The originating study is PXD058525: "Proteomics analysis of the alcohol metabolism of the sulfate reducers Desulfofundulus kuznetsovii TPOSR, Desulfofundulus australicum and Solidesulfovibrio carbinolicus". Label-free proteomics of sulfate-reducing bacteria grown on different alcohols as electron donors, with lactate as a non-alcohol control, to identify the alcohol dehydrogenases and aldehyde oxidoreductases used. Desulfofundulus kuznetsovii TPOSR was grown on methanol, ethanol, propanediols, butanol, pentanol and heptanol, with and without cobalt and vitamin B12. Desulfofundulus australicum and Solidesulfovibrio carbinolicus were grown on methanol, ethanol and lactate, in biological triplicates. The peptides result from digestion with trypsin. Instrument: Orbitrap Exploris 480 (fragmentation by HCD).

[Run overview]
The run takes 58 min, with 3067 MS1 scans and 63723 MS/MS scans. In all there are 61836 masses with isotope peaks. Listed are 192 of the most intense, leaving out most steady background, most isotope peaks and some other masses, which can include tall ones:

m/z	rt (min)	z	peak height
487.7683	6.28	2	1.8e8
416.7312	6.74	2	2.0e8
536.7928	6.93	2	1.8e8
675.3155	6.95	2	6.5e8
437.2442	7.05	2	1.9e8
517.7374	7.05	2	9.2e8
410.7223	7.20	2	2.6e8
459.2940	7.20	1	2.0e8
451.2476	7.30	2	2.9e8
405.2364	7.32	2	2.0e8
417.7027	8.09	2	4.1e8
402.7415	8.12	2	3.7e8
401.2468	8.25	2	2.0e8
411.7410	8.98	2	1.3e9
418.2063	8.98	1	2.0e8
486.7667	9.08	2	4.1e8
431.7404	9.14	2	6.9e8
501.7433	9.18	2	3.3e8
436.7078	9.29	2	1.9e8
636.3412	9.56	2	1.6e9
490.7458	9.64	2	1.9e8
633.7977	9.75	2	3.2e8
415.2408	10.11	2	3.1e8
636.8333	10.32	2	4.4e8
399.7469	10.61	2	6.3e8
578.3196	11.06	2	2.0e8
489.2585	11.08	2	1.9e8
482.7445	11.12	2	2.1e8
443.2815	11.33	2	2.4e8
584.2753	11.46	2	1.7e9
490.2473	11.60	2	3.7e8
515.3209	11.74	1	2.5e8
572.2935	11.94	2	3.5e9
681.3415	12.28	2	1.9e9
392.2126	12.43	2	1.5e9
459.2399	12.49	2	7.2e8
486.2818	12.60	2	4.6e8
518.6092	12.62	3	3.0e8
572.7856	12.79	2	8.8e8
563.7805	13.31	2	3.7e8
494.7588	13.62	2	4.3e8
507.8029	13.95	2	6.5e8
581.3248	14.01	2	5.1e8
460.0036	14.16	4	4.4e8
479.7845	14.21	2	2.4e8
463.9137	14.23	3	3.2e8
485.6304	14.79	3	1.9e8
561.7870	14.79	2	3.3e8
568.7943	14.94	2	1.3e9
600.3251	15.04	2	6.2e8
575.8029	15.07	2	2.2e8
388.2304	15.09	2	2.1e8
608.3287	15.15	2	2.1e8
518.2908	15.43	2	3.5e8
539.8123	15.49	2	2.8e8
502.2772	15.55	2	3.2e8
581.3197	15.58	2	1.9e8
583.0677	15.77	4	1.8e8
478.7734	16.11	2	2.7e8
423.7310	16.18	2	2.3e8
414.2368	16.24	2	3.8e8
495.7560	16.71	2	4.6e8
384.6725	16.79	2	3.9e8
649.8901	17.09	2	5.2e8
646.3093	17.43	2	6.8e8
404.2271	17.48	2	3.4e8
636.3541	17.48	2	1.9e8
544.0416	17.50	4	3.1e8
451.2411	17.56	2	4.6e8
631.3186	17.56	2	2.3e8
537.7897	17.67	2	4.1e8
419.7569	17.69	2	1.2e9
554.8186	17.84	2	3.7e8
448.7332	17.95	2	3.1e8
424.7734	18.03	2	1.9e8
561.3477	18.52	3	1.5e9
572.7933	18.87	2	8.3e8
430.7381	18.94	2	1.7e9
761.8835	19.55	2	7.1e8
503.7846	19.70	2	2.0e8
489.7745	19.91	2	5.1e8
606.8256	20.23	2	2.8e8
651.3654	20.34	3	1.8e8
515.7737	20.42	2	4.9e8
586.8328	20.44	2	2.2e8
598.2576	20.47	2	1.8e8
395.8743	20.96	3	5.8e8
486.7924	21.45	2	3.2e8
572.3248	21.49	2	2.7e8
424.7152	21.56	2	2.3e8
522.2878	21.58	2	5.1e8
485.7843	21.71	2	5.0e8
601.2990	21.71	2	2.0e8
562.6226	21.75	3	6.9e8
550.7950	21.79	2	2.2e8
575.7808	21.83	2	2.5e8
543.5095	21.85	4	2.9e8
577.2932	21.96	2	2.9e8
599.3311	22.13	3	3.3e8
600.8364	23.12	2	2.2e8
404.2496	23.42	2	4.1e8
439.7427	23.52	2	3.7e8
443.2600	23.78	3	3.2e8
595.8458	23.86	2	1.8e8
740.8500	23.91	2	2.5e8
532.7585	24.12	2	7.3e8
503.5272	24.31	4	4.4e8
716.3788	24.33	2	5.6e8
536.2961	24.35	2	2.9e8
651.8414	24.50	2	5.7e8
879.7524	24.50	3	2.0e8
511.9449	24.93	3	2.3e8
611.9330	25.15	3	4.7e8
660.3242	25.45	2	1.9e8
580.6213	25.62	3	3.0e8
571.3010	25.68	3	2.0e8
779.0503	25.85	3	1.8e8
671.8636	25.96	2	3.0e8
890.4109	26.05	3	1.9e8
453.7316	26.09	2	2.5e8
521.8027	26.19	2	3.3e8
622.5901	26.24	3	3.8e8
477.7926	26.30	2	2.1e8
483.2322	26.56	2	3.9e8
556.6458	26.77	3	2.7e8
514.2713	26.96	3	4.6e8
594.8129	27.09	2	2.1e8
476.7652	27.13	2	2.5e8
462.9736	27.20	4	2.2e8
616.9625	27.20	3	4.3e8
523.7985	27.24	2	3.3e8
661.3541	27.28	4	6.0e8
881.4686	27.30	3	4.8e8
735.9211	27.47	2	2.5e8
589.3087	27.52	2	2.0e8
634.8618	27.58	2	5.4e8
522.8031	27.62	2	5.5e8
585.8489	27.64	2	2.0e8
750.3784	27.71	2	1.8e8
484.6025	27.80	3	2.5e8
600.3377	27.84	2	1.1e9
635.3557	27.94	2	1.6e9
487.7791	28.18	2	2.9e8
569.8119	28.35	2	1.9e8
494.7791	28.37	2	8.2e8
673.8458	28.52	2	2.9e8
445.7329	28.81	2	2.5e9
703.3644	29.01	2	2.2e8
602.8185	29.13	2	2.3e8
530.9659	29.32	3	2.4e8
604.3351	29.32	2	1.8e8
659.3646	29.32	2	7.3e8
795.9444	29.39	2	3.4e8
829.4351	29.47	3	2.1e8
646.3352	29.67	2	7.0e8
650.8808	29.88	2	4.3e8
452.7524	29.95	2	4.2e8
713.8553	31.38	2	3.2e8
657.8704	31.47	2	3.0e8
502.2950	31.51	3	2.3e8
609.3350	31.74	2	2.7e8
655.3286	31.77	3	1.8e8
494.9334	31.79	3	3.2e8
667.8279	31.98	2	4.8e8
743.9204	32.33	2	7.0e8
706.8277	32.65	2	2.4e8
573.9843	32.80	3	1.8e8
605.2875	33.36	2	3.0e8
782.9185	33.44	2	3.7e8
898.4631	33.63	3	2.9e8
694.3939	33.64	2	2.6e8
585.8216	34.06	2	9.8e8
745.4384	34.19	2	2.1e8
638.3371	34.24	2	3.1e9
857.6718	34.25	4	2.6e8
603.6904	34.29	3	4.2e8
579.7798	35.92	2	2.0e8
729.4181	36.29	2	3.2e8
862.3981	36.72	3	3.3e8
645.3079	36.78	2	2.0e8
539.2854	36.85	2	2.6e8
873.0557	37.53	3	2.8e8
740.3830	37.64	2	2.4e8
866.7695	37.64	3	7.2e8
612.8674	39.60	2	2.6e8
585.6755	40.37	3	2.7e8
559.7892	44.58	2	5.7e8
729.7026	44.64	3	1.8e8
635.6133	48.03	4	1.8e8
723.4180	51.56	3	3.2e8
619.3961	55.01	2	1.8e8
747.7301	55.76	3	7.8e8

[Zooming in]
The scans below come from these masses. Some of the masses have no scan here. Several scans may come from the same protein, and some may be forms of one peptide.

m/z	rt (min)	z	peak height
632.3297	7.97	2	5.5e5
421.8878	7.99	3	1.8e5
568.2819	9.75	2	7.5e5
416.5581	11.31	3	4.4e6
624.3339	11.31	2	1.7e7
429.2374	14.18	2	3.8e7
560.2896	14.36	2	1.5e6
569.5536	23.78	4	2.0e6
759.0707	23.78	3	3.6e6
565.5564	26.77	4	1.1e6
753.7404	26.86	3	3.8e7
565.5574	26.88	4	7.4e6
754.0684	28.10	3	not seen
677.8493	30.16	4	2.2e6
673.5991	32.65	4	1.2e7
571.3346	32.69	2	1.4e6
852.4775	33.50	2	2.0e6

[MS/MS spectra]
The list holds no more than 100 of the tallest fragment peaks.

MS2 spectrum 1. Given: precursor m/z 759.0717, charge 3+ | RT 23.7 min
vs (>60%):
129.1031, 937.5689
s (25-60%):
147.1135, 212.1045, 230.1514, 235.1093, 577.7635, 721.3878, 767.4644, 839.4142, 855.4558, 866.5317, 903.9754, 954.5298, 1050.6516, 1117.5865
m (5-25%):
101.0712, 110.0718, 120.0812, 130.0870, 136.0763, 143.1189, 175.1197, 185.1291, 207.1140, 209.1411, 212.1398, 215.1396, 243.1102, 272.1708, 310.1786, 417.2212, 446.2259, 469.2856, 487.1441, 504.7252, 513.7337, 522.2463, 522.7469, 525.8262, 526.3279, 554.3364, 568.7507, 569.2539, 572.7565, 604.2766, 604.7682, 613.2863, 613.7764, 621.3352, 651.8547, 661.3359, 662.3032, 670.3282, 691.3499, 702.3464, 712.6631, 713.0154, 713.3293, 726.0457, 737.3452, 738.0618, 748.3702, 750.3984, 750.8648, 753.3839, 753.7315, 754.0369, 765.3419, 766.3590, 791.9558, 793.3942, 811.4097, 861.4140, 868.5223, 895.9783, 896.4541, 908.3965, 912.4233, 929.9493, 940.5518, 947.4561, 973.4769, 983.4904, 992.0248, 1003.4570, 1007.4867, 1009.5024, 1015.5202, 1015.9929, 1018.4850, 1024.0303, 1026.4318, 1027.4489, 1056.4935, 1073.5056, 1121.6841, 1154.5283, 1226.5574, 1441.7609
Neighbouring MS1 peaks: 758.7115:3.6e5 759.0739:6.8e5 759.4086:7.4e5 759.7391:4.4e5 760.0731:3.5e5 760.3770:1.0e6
Peak assignments: {"147.1135": "y1 +K", "554.3364": "y5", "767.4644": "y7 +GR", "866.5317": "y8 +V", "937.5689": "y9 +A", "469.2856": "y9++", "1050.6516": "y10 +L", "525.8262": "y10++", "1121.6841": "y11 +A", "230.1514": "b2 +TK", "446.2259": "b4 +TD", "765.3419": "b7 +M[Oxidation]TA", "912.4233": "b8 +F", "513.7337": "b9++ +N", "1154.5283": "b10 +Q", "577.7635": "b10++", "613.2863": "b11++ +A", "1015.5202": "b19++", "129.1031": "y1-H2O", "130.0870": "y1-NH3", "212.1398": "b2-H2O", "504.7252": "b9-H2O++", "568.7507": "b10-H2O++", "569.2539": "b10-NH3++", "604.2766": "b11-H2O++", "604.7682": "b11-NH3++", "753.3839": "precursor-NH3+++", "101.0712": "immonium Q", "120.0812": "immonium F"}
Matches:
  TKTDM[Oxidation]TAFNQALAVGRPPNVK (confidence 99%)

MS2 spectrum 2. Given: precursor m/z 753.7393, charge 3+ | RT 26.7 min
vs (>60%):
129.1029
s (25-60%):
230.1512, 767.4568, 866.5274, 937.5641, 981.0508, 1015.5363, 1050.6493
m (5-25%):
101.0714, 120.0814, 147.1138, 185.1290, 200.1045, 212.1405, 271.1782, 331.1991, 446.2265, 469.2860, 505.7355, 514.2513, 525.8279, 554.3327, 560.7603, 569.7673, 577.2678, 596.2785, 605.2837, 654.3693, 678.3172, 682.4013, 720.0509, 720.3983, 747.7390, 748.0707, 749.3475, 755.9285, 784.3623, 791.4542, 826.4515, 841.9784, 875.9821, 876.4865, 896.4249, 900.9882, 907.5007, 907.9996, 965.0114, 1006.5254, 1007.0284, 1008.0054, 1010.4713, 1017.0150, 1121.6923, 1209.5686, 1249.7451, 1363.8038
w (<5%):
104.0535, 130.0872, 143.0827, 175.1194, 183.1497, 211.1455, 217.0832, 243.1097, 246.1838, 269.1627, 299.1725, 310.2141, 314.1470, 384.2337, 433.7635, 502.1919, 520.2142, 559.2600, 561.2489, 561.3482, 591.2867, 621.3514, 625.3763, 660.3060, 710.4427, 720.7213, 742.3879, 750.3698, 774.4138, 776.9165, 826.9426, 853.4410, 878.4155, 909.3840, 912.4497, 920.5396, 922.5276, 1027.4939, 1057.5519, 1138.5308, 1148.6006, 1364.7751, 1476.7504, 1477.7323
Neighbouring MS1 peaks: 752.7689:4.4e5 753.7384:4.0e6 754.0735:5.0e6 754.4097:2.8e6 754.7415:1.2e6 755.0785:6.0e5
Compared with scan 1, this peptide measures about 16.00 Da lighter. The peaks in common include scan 1's y5, y7, y8, y9, y9++, y10, y10++ and y11. Shifted by that mass, divided by the ion's charge: that scan's b7 to 749.3475, b8 to 896.4249, b9++ to 505.7355, b10 to 1138.5308, b10++ to 569.7673.
Peak assignments: {"147.1138": "y1 +K", "246.1838": "y2 +V", "554.3327": "y5 +PPN", "710.4427": "y6 +R", "767.4568": "y7 +G", "384.2337": "y7++", "866.5274": "y8 +V", "433.7635": "y8++", "937.5641": "y9 +A", "469.2860": "y9++", "1050.6493": "y10 +L", "525.8279": "y10++", "1121.6923": "y11 +A", "561.3482": "y11++", "1249.7451": "y12 +Q", "625.3763": "y12++", "1363.8038": "y13 +N", "682.4013": "y13++", "755.9285": "y14++ +F", "791.4542": "y15++ +A", "841.9784": "y16++ +T", "907.5007": "y17++ +M", "965.0114": "y18++ +D", "1015.5363": "y19++ +T", "230.1512": "b2 +TK", "331.1991": "b3 +T", "446.2265": "b4 +D", "577.2678": "b5 +M", "678.3172": "b6 +T", "749.3475": "b7 +A", "896.4249": "b8 +F", "1010.4713": "b9 +N", "505.7355": "b9++", "1138.5308": "b10 +Q", "569.7673": "b10++", "1209.5686": "b11 +A", "605.2837": "b11++", "853.4410": "b16++", "129.1029": "y1-H2O", "130.0872": "y1-NH3", "920.5396": "y9-NH3", "1006.5254": "y19-H2O++", "1007.0284": "y19-NH3++", "212.1405": "b2-H2O", "559.2600": "b5-H2O", "660.3060": "b6-H2O", "878.4155": "b8-H2O", "560.7603": "b10-H2O++", "561.2489": "b10-NH3++", "596.2785": "b11-H2O++", "747.7390": "precursor-H2O+++", "748.0707": "precursor-NH3+++", "185.1290": "AL internal", "217.0832": "TD internal", "243.1097": "NQ internal", "314.1470": "NQA internal", "101.0714": "immonium Q", "104.0535": "immonium M", "120.0814": "immonium F", "907.9996": "y17++ isotope"}
Matches:
  TKTDMTAFNQALAVGRPPNVK (confidence 99%)
Looks chimeric with: AAGVPIVVAVNKIDKPDANPDR, 3+, precursor 753.76. Ions: b2 143.0827, y1 175.1194, b3 200.1045, b4 299.1725, y7 784.3623, y9 1027.4939

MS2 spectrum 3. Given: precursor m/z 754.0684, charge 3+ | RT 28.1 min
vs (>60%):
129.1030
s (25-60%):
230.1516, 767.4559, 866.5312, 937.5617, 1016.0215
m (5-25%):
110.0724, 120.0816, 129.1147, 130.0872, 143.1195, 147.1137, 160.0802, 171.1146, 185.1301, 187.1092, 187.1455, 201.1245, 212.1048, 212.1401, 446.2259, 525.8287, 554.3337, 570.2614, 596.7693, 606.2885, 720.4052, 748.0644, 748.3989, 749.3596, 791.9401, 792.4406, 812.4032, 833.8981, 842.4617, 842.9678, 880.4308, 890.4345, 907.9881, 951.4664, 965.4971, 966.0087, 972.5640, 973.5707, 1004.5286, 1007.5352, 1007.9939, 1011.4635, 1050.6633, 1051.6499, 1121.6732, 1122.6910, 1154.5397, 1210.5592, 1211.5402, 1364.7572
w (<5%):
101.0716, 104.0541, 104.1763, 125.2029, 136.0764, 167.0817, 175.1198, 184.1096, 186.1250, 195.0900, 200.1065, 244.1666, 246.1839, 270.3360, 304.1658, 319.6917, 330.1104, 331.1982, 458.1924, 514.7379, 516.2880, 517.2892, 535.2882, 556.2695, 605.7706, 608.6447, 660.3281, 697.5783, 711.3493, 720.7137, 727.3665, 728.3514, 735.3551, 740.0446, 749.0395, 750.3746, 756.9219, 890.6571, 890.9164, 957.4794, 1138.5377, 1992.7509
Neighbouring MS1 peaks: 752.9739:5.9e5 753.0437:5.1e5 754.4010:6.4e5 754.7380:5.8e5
Compared with scan 2, the neutral mass is about 0.99 Da heavier. Shared peaks include that scan's y1, y2, y5, y7, y8, y9, y10++ and y11. Moved by the same mass, divided by the ion's charge: that scan's b9 to 1011.4635, b10++ to 570.2614, b11 to 1210.5592, b11++ to 605.7706, y15++ to 791.9401.
Peak assignments: {"147.1137": "y1 +K", "246.1839": "y2 +V", "554.3337": "y5 +PPN", "767.4559": "y7 +GR", "866.5312": "y8 +V", "937.5617": "y9 +A", "525.8287": "y10++ +L", "1121.6732": "y11 +A", "1364.7572": "y13 +N[Deamidated]Q", "791.9401": "y15++ +AF", "842.4617": "y16++ +T", "907.9881": "y17++ +M", "965.4971": "y18++ +D", "1016.0215": "y19++ +T", "230.1516": "b2 +TK", "331.1982": "b3 +T", "446.2259": "b4 +D", "749.3596": "b7 +MTA", "1011.4635": "b9 +FN[Deamidated]", "570.2614": "b10++ +Q", "1210.5592": "b11 +A", "605.7706": "b11++", "1007.9939": "b19++", "129.1030": "y1-H2O", "130.0872": "y1-NH3", "212.1401": "b2-H2O", "596.7693": "b11-H2O++", "748.0644": "precursor-H2O+++", "748.3989": "precursor-NH3+++", "143.1195": "AV-CO internal", "171.1146": "AV internal", "184.1096": "PN-CO internal", "185.1301": "AL internal", "212.1048": "PN internal", "101.0716": "immonium Q", "104.0541": "immonium M", "120.0816": "immonium F", "129.1147": "immonium R", "792.4406": "y15++ isotope", "842.9678": "y16++ isotope"}
Matches:
  TKTDMTAFN[Deamidated]QALAVGRPPNVK (confidence 95%)

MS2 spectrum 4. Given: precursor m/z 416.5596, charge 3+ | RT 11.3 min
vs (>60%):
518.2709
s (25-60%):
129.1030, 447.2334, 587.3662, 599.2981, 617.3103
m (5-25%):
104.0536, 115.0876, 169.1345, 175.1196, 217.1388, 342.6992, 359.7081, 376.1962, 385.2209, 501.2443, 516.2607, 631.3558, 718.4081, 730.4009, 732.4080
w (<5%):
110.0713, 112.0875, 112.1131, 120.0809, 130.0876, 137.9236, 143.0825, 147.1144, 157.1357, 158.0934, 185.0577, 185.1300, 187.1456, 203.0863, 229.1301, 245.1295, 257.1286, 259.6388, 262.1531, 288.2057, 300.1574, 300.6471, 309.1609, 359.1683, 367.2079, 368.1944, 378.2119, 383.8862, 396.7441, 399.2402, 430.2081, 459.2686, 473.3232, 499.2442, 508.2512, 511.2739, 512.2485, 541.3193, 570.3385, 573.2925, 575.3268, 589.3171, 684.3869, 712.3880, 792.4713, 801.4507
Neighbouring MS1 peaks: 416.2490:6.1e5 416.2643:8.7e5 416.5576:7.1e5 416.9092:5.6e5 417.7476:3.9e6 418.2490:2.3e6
Peak assignments: {"175.1196": "y1 +R", "262.1531": "y2 +S", "376.1962": "y3 +N", "447.2334": "y4 +A", "518.2709": "y5 +A", "259.6388": "y5++", "631.3558": "y6 +I", "732.4080": "y7 +T", "385.2209": "b4", "516.2607": "b5 +M", "617.3103": "b6 +T", "309.1609": "b6++", "730.4009": "b7 +I", "158.0934": "y1-NH3", "359.1683": "y3-NH3", "430.2081": "y4-NH3", "501.2443": "y5-NH3", "367.2079": "b4-H2O", "368.1944": "b4-NH3", "599.2981": "b6-H2O", "300.1574": "b6-H2O++", "300.6471": "b6-NH3++", "712.3880": "b7-H2O", "589.3171": "a6", "115.0876": "AA-CO internal", "143.0825": "AA internal", "157.1357": "IA-CO internal", "185.1300": "IA internal", "203.0863": "AM internal", "104.0536": "immonium M", "112.0875": "immonium R-NH3"}
Matches:
  KGQAMTIAANSR (confidence 99%)

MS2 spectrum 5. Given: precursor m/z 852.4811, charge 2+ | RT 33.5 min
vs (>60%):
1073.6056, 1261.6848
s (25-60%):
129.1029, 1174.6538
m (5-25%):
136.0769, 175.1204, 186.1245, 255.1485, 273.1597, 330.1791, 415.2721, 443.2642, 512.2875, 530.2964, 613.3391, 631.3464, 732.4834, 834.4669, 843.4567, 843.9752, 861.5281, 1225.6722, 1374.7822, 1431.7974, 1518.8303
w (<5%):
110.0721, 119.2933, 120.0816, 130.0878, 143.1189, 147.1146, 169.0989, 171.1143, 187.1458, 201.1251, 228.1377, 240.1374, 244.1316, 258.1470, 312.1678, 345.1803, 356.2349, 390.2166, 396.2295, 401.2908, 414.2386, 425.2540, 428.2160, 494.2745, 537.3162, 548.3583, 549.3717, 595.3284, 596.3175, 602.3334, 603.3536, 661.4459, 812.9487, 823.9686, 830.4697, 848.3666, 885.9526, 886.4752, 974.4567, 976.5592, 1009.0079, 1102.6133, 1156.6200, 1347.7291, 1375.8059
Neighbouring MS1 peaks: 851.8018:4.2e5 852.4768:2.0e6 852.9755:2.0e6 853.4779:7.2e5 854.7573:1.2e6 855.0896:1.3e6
Peak assignments: {"175.1204": "y1 +R", "401.2908": "y3 +LI", "548.3583": "y4 +F", "661.4459": "y5 +L", "732.4834": "y6 +A", "861.5281": "y7 +E", "976.5592": "y8 +D", "1073.6056": "y9 +P", "537.3162": "y9++", "1174.6538": "y10 +T", "1261.6848": "y11 +S", "1374.7822": "y12 +L", "1431.7974": "y13 +G", "1518.8303": "y14 +S", "823.9686": "y15++ +K", "186.1245": "b2 +GK", "273.1597": "b3 +S", "330.1791": "b4 +G", "443.2642": "b5 +L", "530.2964": "b6 +S", "631.3464": "b7 +T", "169.0989": "b2-NH3", "255.1485": "b3-H2O", "312.1678": "b4-H2O", "425.2540": "b5-H2O", "512.2875": "b6-H2O", "613.3391": "b7-H2O", "415.2721": "a5", "603.3536": "a7", "843.9752": "precursor-NH3++", "143.1189": "GL-CO internal", "171.1143": "GL internal", "201.1251": "LS internal", "240.1374": "SGL-H2O internal", "258.1470": "SGL internal", "345.1803": "SGLS internal", "120.0816": "immonium F"}
Matches:
  GKSGLSTPDEALFLIR (confidence 90%)

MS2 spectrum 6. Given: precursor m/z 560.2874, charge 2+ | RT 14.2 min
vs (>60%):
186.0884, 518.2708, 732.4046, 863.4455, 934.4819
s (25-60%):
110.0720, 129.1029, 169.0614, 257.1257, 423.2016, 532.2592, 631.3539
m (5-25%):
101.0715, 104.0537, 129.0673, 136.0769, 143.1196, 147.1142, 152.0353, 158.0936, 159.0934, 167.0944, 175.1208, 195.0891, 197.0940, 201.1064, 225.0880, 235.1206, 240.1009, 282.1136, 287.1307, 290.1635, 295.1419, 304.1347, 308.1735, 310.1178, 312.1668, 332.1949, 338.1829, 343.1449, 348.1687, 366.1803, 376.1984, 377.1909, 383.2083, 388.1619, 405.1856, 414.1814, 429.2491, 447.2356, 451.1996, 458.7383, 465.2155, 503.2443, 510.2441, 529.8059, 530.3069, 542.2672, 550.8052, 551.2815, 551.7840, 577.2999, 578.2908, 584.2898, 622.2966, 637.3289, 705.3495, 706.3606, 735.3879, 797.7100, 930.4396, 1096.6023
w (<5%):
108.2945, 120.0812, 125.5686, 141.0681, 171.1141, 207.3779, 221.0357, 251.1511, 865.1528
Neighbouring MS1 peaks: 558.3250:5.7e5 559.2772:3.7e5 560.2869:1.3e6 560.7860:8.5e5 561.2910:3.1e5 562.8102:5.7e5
Against scan 4, this peptide measures about 128.10 Da lighter. The peaks in common include that scan's y1, y3, y4, y5, y6 and y7. Moved by the same mass: scan 4's b4 to 257.1257 (b3 here).
Peak assignments: {"175.1208": "y1 +R", "376.1984": "y3 +NS", "447.2356": "y4 +A", "518.2708": "y5 +A", "631.3539": "y6 +I", "732.4046": "y7 +T", "863.4455": "y8 +M", "934.4819": "y9 +A", "186.0884": "b2 +GQ", "257.1257": "b3 +A", "458.7383": "y9-H2O++", "169.0614": "b2-NH3", "240.1009": "b3-NH3", "584.2898": "b6-H2O", "158.0936": "a2", "551.2815": "precursor-H2O++", "304.1347": "AMT internal", "101.0715": "immonium Q", "104.0537": "immonium M"}
Matches:
  GQAMTIAANSR (confidence 99%)

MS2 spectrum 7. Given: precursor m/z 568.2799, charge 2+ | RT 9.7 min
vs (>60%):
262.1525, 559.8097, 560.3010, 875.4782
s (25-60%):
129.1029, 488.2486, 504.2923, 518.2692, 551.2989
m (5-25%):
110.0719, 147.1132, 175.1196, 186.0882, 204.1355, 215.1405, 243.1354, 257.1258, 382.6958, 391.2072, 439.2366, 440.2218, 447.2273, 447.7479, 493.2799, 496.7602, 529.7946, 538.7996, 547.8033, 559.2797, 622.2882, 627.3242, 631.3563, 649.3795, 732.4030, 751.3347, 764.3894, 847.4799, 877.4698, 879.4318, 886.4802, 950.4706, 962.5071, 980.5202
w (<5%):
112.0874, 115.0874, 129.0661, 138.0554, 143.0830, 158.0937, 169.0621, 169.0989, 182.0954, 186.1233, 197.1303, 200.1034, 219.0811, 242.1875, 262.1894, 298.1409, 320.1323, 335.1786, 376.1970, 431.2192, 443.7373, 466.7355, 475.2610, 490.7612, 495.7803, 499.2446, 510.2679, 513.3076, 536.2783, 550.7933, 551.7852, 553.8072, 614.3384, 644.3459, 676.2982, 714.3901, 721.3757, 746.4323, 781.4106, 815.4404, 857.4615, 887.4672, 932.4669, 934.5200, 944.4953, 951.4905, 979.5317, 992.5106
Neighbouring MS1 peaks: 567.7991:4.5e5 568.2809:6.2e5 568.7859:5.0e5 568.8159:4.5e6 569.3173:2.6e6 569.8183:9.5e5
Relative to scan 6, this peptide measures about 15.98 Da heavier. The peaks in common include that scan's b2, b3, y1, y3, y4, y5, y6 and y7. Moved by the same mass: that scan's y8 to 879.4318, y9 to 950.4706.
Peak assignments: {"175.1196": "y1 +R", "262.1525": "y2 +S", "376.1970": "y3 +N", "447.2273": "y4 +A", "518.2692": "y5 +A", "631.3563": "y6 +I", "732.4030": "y7 +T", "879.4318": "y8 +M[Oxidation]", "440.2218": "y8++", "950.4706": "y9 +A", "186.0882": "b2 +GQ", "257.1258": "b3 +A", "714.3901": "y7-H2O", "815.4404": "y8-CH4SO", "431.2192": "y8-H2O++", "886.4802": "y9-CH4SO", "932.4669": "y9-H2O", "466.7355": "y9-H2O++", "169.0621": "b2-NH3", "158.0937": "a2", "559.2797": "precursor-H2O++", "112.0874": "immonium R-NH3"}
Matches:
  GQAM[Oxidation]TIAANSR (confidence 90%)

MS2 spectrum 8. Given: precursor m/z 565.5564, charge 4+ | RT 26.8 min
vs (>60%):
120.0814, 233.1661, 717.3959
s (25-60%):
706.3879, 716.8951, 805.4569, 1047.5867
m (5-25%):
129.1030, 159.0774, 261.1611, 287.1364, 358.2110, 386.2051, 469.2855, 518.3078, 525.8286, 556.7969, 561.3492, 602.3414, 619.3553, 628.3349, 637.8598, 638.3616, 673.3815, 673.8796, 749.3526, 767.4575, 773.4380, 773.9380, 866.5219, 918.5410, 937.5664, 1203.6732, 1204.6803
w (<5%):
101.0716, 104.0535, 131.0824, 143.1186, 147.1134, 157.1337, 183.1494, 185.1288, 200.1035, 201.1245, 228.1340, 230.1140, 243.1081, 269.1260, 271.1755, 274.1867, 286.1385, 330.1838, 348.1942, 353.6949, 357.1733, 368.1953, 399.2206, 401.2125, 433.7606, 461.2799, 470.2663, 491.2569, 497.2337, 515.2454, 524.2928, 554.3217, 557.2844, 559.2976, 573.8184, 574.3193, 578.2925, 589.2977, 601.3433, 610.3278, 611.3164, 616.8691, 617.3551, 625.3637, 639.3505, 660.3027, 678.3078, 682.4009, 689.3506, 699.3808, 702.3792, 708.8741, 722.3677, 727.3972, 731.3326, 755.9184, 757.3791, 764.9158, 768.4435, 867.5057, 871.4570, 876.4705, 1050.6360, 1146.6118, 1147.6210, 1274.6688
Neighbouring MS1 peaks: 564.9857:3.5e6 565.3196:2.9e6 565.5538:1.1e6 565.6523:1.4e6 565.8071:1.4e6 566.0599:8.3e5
The same neutral mass as scan 2, in a different charge state and at about the same time. The peaks in common include that scan's y9, y9++, y10, y10++, y11++, y12++, y13++ and y14++.
Peak assignments: {"147.1134": "y1 +K", "554.3217": "y5", "767.4575": "y7 +GR", "866.5219": "y8 +V", "433.7606": "y8++", "937.5664": "y9 +A", "469.2855": "y9++", "1050.6360": "y10 +L", "525.8286": "y10++", "561.3492": "y11++ +A", "625.3637": "y12++ +Q", "682.4009": "y13++ +N", "755.9184": "y14++ +F", "678.3078": "b6", "749.3526": "b7 +A", "129.1030": "y1-H2O", "616.8691": "y12-NH3++", "673.8796": "y13-NH3++", "660.3027": "b6-H2O", "731.3326": "b7-H2O", "228.1340": "AVG internal", "101.0716": "immonium Q", "104.0535": "immonium M", "120.0814": "immonium F"}
Matches:
  TKTDMTAFNQALAVGRPPNVK (confidence 99%)
Looks chimeric with: FLSAAGVELVSTGGTRK, 3+, precursor 564.99. Ions: b2 261.1611, b3 348.1942, y5 518.3078, y6 619.3553, y7 706.3879, y8 805.4569, y9 918.5410, y10 1047.5867, y12 1203.6732

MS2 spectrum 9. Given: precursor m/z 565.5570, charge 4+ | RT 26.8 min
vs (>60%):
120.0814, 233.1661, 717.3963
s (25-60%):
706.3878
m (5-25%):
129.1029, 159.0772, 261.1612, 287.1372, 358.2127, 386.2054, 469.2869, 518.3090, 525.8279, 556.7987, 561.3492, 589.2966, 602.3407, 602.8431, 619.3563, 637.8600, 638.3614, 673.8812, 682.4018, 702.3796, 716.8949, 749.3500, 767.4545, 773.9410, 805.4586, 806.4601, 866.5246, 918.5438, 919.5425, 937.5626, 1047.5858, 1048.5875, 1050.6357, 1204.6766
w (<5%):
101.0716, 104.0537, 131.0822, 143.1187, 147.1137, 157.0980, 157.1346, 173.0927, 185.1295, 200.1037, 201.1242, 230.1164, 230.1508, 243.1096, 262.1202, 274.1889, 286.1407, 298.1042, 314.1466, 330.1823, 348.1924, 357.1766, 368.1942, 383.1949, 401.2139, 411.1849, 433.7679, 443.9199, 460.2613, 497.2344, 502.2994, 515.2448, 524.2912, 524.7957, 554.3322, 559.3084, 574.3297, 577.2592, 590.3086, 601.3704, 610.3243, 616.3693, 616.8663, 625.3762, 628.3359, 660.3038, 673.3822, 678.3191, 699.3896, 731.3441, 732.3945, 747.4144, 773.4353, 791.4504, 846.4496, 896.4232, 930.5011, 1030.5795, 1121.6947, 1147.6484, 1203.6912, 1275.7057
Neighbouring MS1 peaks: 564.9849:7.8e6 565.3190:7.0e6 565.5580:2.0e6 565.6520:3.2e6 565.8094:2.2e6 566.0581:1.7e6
Same precursor as scan 8 and at about the same time. The peaks in common include that scan's y8++, y9, y9++, y10, y10++, y11++, y12++ and y13++.
Peak assignments: {"147.1137": "y1 +K", "554.3322": "y5", "767.4545": "y7 +GR", "866.5246": "y8 +V", "433.7679": "y8++", "937.5626": "y9 +A", "469.2869": "y9++", "1050.6357": "y10 +L", "525.8279": "y10++", "1121.6947": "y11 +A", "561.3492": "y11++", "625.3762": "y12++ +Q", "682.4018": "y13++ +N", "791.4504": "y15++ +AF", "230.1508": "b2 +TK", "577.2592": "b5 +TDM", "678.3191": "b6 +T", "749.3500": "b7 +A", "896.4232": "b8 +F", "129.1029": "y1-H2O", "616.8663": "y12-NH3++", "673.8812": "y13-NH3++", "747.4144": "y14-NH3++", "157.0980": "b3-H2O++", "660.3038": "b6-H2O", "731.3441": "b7-H2O", "314.1466": "NQA internal", "101.0716": "immonium Q", "104.0537": "immonium M", "120.0814": "immonium F"}
Matches:
  TKTDMTAFNQALAVGRPPNVK (confidence 99%)
Looks chimeric with: FLSAAGVELVSTGGTRK, 3+, precursor 564.99. Ions: b2 261.1612, b3 348.1924, y5 518.3090, y6 619.3563, y7 706.3878, y8 805.4586, y9 918.5438, y10 1047.5858

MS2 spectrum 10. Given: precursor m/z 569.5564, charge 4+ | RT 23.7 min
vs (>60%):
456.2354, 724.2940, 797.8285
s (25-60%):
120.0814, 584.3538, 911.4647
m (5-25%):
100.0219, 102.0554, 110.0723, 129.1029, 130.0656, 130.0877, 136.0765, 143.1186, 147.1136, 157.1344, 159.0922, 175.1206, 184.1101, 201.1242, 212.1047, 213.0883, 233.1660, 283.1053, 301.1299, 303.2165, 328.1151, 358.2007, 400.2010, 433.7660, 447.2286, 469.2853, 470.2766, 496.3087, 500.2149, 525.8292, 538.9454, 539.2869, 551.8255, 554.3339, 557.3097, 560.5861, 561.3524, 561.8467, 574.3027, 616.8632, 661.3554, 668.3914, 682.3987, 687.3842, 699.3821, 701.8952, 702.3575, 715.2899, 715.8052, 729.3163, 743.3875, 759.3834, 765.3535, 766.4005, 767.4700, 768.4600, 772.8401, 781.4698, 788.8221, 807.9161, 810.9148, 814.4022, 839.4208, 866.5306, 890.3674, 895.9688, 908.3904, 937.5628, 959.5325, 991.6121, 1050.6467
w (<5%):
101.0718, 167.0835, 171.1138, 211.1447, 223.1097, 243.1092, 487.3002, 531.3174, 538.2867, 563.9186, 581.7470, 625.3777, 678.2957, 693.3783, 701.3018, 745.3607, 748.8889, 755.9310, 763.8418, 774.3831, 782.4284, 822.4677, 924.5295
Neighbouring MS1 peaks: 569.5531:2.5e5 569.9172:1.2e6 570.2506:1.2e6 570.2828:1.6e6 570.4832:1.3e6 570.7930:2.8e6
The same neutral mass as scan 1, in a different charge state and at about the same time. Recurring here: scan 1's b7, y1, y5, y8, y9, y9++, y10 and y10++.
Peak assignments: {"147.1136": "y1 +K", "554.3339": "y5", "866.5306": "y8 +VGR", "433.7660": "y8++", "937.5628": "y9 +A", "469.2853": "y9++", "1050.6467": "y10 +L", "525.8292": "y10++", "561.3524": "y11++ +A", "625.3777": "y12++ +Q", "682.3987": "y13++ +N", "755.9310": "y14++ +F", "765.3535": "b7", "129.1029": "y1-H2O", "130.0877": "y1-NH3", "616.8632": "y12-NH3++", "774.3831": "b15-H2O++", "101.0718": "immonium Q", "120.0814": "immonium F"}
Matches:
  TKTDM[Oxidation]TAFNQALAVGRPPNVK (confidence 90%)
Looks chimeric with: YHVYDETIPNPTDENVHKGVEVYK, 5+, precursor 570.08. Ions: b2 301.1299, b3 400.2010, b5 678.2957, b7 908.3904, y8 959.5325

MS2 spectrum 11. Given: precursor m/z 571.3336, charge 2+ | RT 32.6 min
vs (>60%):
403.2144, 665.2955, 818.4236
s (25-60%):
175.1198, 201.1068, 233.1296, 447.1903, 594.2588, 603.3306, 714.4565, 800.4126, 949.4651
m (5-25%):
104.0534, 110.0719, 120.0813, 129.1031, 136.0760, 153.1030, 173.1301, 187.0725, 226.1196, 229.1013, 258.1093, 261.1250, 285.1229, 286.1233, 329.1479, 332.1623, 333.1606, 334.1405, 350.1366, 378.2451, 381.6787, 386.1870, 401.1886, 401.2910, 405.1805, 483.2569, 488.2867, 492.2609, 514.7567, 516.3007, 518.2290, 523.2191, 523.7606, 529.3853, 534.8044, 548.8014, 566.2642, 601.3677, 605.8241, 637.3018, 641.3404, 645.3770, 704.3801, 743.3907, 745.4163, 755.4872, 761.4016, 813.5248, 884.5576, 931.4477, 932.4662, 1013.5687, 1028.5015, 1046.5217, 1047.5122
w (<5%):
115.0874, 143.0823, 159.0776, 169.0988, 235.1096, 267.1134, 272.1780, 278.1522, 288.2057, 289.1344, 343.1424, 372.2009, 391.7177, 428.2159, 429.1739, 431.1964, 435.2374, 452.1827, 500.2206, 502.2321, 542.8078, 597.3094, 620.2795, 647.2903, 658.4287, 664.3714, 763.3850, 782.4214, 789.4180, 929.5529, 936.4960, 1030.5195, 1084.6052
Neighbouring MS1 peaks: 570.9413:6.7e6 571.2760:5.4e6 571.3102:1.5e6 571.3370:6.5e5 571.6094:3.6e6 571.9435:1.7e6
Peak assignments: {"175.1198": "y1 +R", "488.2867": "y4 +EIA", "601.3677": "y5 +L", "714.4565": "y6 +I", "813.5248": "y7 +V", "884.5576": "y8 +A", "187.0725": "b2 +AD", "258.1093": "b3 +A", "329.1479": "b4 +A", "428.2159": "b5 +V", "159.0776": "a2"}
Matches:
  ADAAVILEIAR (confidence 90%)

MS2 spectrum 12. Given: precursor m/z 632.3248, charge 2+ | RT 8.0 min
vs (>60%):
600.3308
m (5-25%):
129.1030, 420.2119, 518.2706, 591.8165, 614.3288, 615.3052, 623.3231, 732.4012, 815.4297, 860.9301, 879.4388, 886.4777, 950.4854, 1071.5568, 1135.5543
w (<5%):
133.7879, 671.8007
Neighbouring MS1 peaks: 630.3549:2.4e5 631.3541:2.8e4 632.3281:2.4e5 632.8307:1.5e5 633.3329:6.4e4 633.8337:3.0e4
Compared with scan 7, this peptide measures about 128.09 Da heavier. The peaks in common include scan 7's y5, y7, y8 and y9.
Peak assignments: {"518.2706": "y5", "732.4012": "y7 +TI", "879.4388": "y8 +M[Oxidation]", "950.4854": "y9 +A", "1135.5543": "y11 +GQ", "614.3288": "y6-NH3", "886.4777": "y9-CH4SO", "1071.5568": "y11-CH4SO", "600.3308": "precursor-CH4SO++", "623.3231": "precursor-H2O++"}
Matches:
  KGQAM[Oxidation]TIAANSR (confidence 90%)

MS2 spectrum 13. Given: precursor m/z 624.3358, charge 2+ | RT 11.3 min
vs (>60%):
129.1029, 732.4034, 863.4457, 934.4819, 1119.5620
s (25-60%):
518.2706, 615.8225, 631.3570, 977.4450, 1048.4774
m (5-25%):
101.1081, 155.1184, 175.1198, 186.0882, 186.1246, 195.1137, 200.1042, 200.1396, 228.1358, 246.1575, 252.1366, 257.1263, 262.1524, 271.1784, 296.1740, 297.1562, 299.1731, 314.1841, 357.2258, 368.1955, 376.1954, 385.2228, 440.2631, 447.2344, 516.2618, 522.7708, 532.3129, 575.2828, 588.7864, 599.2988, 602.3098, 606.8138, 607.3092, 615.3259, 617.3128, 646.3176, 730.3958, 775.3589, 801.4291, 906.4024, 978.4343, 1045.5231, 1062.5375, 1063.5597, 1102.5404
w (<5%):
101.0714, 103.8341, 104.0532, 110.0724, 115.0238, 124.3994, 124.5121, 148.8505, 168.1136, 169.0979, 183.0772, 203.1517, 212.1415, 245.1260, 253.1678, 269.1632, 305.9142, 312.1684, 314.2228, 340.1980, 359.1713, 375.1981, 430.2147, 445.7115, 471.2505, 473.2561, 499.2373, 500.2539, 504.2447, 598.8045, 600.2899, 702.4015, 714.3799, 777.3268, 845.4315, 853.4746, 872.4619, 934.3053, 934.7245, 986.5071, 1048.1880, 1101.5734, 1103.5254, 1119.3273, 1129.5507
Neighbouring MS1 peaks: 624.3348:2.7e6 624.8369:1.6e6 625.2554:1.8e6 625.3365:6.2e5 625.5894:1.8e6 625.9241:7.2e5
Same neutral mass as scan 4, at another charge and at about the same time. Recurring here: scan 4's b7, y1, y2, y3, y4, y5, y6 and y7.
Peak assignments: {"175.1198": "y1 +R", "262.1524": "y2 +S", "376.1954": "y3 +N", "447.2344": "y4 +A", "518.2706": "y5 +A", "631.3570": "y6 +I", "732.4034": "y7 +T", "863.4457": "y8 +M", "934.4819": "y9 +A", "1062.5375": "y10 +Q", "1119.5620": "y11 +G", "186.1246": "b2 +KG", "314.1841": "b3 +Q", "385.2228": "b4 +A", "516.2618": "b5 +M", "617.3128": "b6 +T", "730.3958": "b7 +I", "801.4291": "b8 +A", "872.4619": "b9 +A", "986.5071": "b10 +N", "245.1260": "y2-NH3", "359.1713": "y3-NH3", "845.4315": "y8-H2O", "1045.5231": "y10-NH3", "522.7708": "y10-H2O++", "1102.5404": "y11-NH3", "168.1136": "b2-H2O", "169.0979": "b2-NH3", "296.1740": "b3-H2O", "297.1562": "b3-NH3", "368.1955": "b4-NH3", "499.2373": "b5-NH3", "599.2988": "b6-H2O", "600.2899": "b6-NH3", "101.1081": "a1", "357.2258": "a4", "702.4015": "a7", "615.3259": "precursor-H2O++", "615.8225": "precursor-NH3++", "186.0882": "GQ internal", "200.1042": "QA internal", "257.1263": "GQA internal", "101.0714": "immonium Q", "104.0532": "immonium M"}
Matches:
  KGQAMTIAANSR (confidence 99%)
Looks chimeric with: AKAAMEAAEEAR, 2+, precursor 624.31. Ions: b2 200.1396, y2 246.1575, b3 271.1784, y3 375.1981, b5 473.2561, y4 504.2447, y5 575.2828, y6 646.3176, y7 775.3589, y8 906.4024, y9 977.4450, y10 1048.4774

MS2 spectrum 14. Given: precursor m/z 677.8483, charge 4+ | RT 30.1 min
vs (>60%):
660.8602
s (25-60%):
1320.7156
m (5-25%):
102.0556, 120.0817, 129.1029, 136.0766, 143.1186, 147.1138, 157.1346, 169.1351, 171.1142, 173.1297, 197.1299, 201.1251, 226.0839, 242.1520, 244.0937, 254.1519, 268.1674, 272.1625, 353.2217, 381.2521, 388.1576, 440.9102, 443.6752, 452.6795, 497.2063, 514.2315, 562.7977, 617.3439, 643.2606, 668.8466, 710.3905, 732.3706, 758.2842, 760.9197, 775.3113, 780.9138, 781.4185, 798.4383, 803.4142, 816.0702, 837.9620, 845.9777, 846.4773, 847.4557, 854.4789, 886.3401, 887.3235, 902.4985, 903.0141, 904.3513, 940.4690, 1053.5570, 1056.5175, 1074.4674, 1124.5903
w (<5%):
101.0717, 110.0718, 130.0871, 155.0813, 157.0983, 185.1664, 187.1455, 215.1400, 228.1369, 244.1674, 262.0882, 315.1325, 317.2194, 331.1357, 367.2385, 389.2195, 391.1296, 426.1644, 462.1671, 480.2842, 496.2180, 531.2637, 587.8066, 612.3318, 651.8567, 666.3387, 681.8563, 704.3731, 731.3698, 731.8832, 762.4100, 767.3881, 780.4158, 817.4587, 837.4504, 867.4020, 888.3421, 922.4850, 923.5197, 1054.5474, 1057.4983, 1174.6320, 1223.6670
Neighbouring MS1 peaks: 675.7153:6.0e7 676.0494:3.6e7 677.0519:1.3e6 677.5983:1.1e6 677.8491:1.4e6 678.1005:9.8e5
Peak assignments: {"147.1138": "y1 +K", "317.2194": "y3 +GI", "480.2842": "y4 +Y", "617.3439": "y5 +H", "732.3706": "y6 +D", "803.4142": "y7 +A", "940.4690": "y8 +H", "1053.5570": "y9 +I", "1124.5903": "y10 +A", "562.7977": "y10++", "1223.6670": "y11 +V", "612.3318": "y11++", "1320.7156": "y12 +P", "660.8602": "y12++", "440.9102": "y12+++", "710.3905": "y13++ +V", "760.9197": "y14++ +T", "817.4587": "y15++ +I", "845.9777": "y16++ +G", "315.1325": "b3 +QAD", "514.2315": "b5 +QA", "775.3113": "b7 +M[Oxidation]N", "904.3513": "b8 +E", "1074.4674": "b10 +LG", "129.1029": "y1-H2O", "130.0871": "y1-NH3", "651.8567": "y12-H2O++", "837.4504": "y16-NH3++", "426.1644": "b4-NH3", "496.2180": "b5-H2O", "497.2063": "b5-NH3", "643.2606": "b6-H2O", "758.2842": "b7-NH3", "886.3401": "b8-H2O", "887.3235": "b8-NH3", "101.0717": "a1", "143.1186": "LG-CO internal", "169.1351": "VP-CO internal", "171.1142": "LG internal", "173.1297": "TV-CO internal", "187.1455": "IT-CO internal", "197.1299": "VP internal", "201.1251": "TV internal", "215.1400": "IT internal", "244.0937": "DQ internal", "254.1519": "GIT-H2O internal", "262.0882": "M[Oxidation]N internal", "268.1674": "PVA internal", "272.1625": "GIT internal", "367.2385": "VPVA internal", "381.2521": "PVAI internal", "391.1296": "M[Oxidation]NE internal", "462.1671": "DQAM[Oxidation] internal", "102.0556": "immonium E", "110.0718": "immonium H", "136.0766": "immonium Y", "846.4773": "y16++ isotope"}
Matches:
  QADQAM[Oxidation]NELGITVPVAIHADHYGIK via the M+1 peak (confidence 98%)

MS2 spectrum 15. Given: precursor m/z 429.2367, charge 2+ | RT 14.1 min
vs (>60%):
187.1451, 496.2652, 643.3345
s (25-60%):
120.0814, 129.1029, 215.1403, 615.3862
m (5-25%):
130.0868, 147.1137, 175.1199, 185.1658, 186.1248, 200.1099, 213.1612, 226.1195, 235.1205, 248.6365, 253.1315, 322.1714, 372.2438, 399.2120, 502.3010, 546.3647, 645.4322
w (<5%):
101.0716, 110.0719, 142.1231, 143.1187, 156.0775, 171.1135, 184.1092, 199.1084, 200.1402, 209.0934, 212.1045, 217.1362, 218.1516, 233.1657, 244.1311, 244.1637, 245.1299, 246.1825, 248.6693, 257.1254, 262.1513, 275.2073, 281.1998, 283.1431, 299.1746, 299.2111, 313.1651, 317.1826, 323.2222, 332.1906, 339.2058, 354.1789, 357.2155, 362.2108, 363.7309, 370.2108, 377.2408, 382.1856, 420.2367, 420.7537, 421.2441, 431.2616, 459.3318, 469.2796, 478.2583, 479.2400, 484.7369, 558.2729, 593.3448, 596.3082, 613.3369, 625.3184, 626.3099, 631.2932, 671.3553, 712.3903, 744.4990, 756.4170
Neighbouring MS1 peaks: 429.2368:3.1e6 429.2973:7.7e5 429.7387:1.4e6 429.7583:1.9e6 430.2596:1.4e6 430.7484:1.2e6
Peak assignments: {"175.1199": "y1 +R", "262.1513": "y2 +S", "399.2120": "y3 +H", "496.2652": "y4 +P", "248.6365": "y4++", "643.3345": "y5 +F", "322.1714": "y5++", "756.4170": "y6 +L", "215.1403": "b2 +TL", "362.2108": "b3 +F", "382.1856": "y3-NH3", "478.2583": "y4-H2O", "479.2400": "y4-NH3", "625.3184": "y5-H2O", "626.3099": "y5-NH3", "313.1651": "y5-H2O++", "187.1451": "a2", "420.2367": "precursor-H2O++", "217.1362": "FP-CO internal", "235.1205": "PH internal", "245.1299": "FP internal", "110.0719": "immonium H", "120.0814": "immonium F"}
Matches:
  TLFPHSR (confidence 99%)

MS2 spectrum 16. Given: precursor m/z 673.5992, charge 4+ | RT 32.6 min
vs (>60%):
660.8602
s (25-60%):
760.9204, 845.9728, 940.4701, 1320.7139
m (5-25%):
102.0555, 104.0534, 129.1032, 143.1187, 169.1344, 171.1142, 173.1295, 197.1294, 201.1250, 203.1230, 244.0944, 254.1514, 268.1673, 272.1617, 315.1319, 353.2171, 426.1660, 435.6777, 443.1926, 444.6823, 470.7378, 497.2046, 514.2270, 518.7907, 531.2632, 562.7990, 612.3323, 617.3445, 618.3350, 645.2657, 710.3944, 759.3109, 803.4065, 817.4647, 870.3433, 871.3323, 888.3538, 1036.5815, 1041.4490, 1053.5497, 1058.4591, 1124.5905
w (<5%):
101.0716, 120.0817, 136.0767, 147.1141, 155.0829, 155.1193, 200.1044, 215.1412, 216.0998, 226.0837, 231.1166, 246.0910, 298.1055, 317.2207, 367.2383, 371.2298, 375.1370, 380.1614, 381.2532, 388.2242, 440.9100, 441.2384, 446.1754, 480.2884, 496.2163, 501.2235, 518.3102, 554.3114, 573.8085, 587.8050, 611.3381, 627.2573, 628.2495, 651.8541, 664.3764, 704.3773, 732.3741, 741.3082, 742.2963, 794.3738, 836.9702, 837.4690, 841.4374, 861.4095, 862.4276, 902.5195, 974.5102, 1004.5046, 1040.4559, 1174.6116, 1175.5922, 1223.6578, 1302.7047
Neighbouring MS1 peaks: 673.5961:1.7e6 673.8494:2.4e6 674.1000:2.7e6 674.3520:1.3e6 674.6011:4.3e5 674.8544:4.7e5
Peak assignments: {"147.1141": "y1 +K", "317.2207": "y3 +GI", "480.2884": "y4 +Y", "617.3445": "y5 +H", "732.3741": "y6 +D", "803.4065": "y7 +A", "940.4701": "y8 +H", "470.7378": "y8++", "1053.5497": "y9 +I", "1124.5905": "y10 +A", "562.7990": "y10++", "1223.6578": "y11 +V", "612.3323": "y11++", "1320.7139": "y12 +P", "660.8602": "y12++", "440.9100": "y12+++", "710.3944": "y13++ +V", "760.9204": "y14++ +T", "817.4647": "y15++ +I", "845.9728": "y16++ +G", "902.5195": "y17++ +L", "200.1044": "b2 +QA", "315.1319": "b3 +D", "443.1926": "b4 +Q", "514.2270": "b5 +A", "645.2657": "b6 +M", "759.3109": "b7 +N", "888.3538": "b8 +E", "1058.4591": "b10 +LG", "129.1032": "y1-H2O", "1302.7047": "y12-H2O", "651.8541": "y12-H2O++", "836.9702": "y16-H2O++", "837.4690": "y16-NH3++", "298.1055": "b3-NH3", "426.1660": "b4-NH3", "496.2163": "b5-H2O", "497.2046": "b5-NH3", "627.2573": "b6-H2O", "628.2495": "b6-NH3", "741.3082": "b7-H2O", "742.2963": "b7-NH3", "870.3433": "b8-H2O", "871.3323": "b8-NH3", "1040.4559": "b10-H2O", "1041.4490": "b10-NH3", "101.0716": "a1", "143.1187": "LG-CO internal", "169.1344": "VP-CO internal", "171.1142": "LG internal", "173.1295": "TV-CO internal", "197.1294": "VP internal", "201.1250": "TV internal", "215.1412": "IT internal", "216.0998": "DQ-CO internal", "244.0944": "DQ internal", "246.0910": "MN internal", "254.1514": "GIT-H2O internal", "268.1673": "PVA internal", "272.1617": "GIT internal", "367.2383": "VPVA internal", "371.2298": "GITV internal", "375.1370": "MNE internal", "381.2532": "PVAI internal", "446.1754": "DQAM internal", "518.3102": "PVAIH internal", "102.0555": "immonium E", "104.0534": "immonium M", "136.0767": "immonium Y"}
Matches:
  QADQAMNELGITVPVAIHADHYGIK (confidence 99%)

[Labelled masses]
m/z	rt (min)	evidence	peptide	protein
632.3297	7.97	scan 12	KGQAM[Oxidation]TIAANSR	Ketose-bisphosphate aldolase (A0A4P6HPT9)
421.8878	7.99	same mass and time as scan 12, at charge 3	KGQAM[Oxidation]TIAANSR	Ketose-bisphosphate aldolase (A0A4P6HPT9)
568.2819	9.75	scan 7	GQAM[Oxidation]TIAANSR	Ketose-bisphosphate aldolase (A0A4P6HPT9)
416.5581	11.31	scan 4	KGQAMTIAANSR	Ketose-bisphosphate aldolase (A0A4P6HPT9)
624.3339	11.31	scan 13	KGQAMTIAANSR	Ketose-bisphosphate aldolase (A0A4P6HPT9)
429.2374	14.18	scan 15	TLFPHSR	Ketose-bisphosphate aldolase (A0A4P6HPT9)
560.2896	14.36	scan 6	GQAMTIAANSR	Ketose-bisphosphate aldolase (A0A4P6HPT9)
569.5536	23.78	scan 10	TKTDM[Oxidation]TAFNQALAVGRPPNVK	Ketose-bisphosphate aldolase (A0A4P6HPT9)
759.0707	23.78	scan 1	TKTDM[Oxidation]TAFNQALAVGRPPNVK	Ketose-bisphosphate aldolase (A0A4P6HPT9)
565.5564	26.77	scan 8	TKTDMTAFNQALAVGRPPNVK	Ketose-bisphosphate aldolase (A0A4P6HPT9)
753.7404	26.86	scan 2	TKTDMTAFNQALAVGRPPNVK	Ketose-bisphosphate aldolase (A0A4P6HPT9)
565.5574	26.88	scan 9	TKTDMTAFNQALAVGRPPNVK	Ketose-bisphosphate aldolase (A0A4P6HPT9)
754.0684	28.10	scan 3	TKTDMTAFN[Deamidated]QALAVGRPPNVK	Ketose-bisphosphate aldolase (A0A4P6HPT9)
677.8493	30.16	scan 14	QADQAM[Oxidation]NELGITVPVAIHADHYGIK via the M+1 peak	Ketose-bisphosphate aldolase (A0A4P6HPT9)
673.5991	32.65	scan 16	QADQAMNELGITVPVAIHADHYGIK	Ketose-bisphosphate aldolase (A0A4P6HPT9)
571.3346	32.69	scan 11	ADAAVILEIAR	Ketose-bisphosphate aldolase (A0A4P6HPT9)
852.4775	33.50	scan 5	GKSGLSTPDEALFLIR	Ketose-bisphosphate aldolase (A0A4P6HPT9)

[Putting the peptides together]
- Scans 1, 2, 3, 4, 5, 6, 7, 8, 9, 10, 11, 12, 13, 14, 15 and 16: 7 peptides of Ketose-bisphosphate aldolase (C3Y92_19605, A0A4P6HPT9, Solidesulfovibrio carbinolicus). These scans cover residues 2-29, 45-56, 71-81, 97-121 and 182-197 of its 425 residues.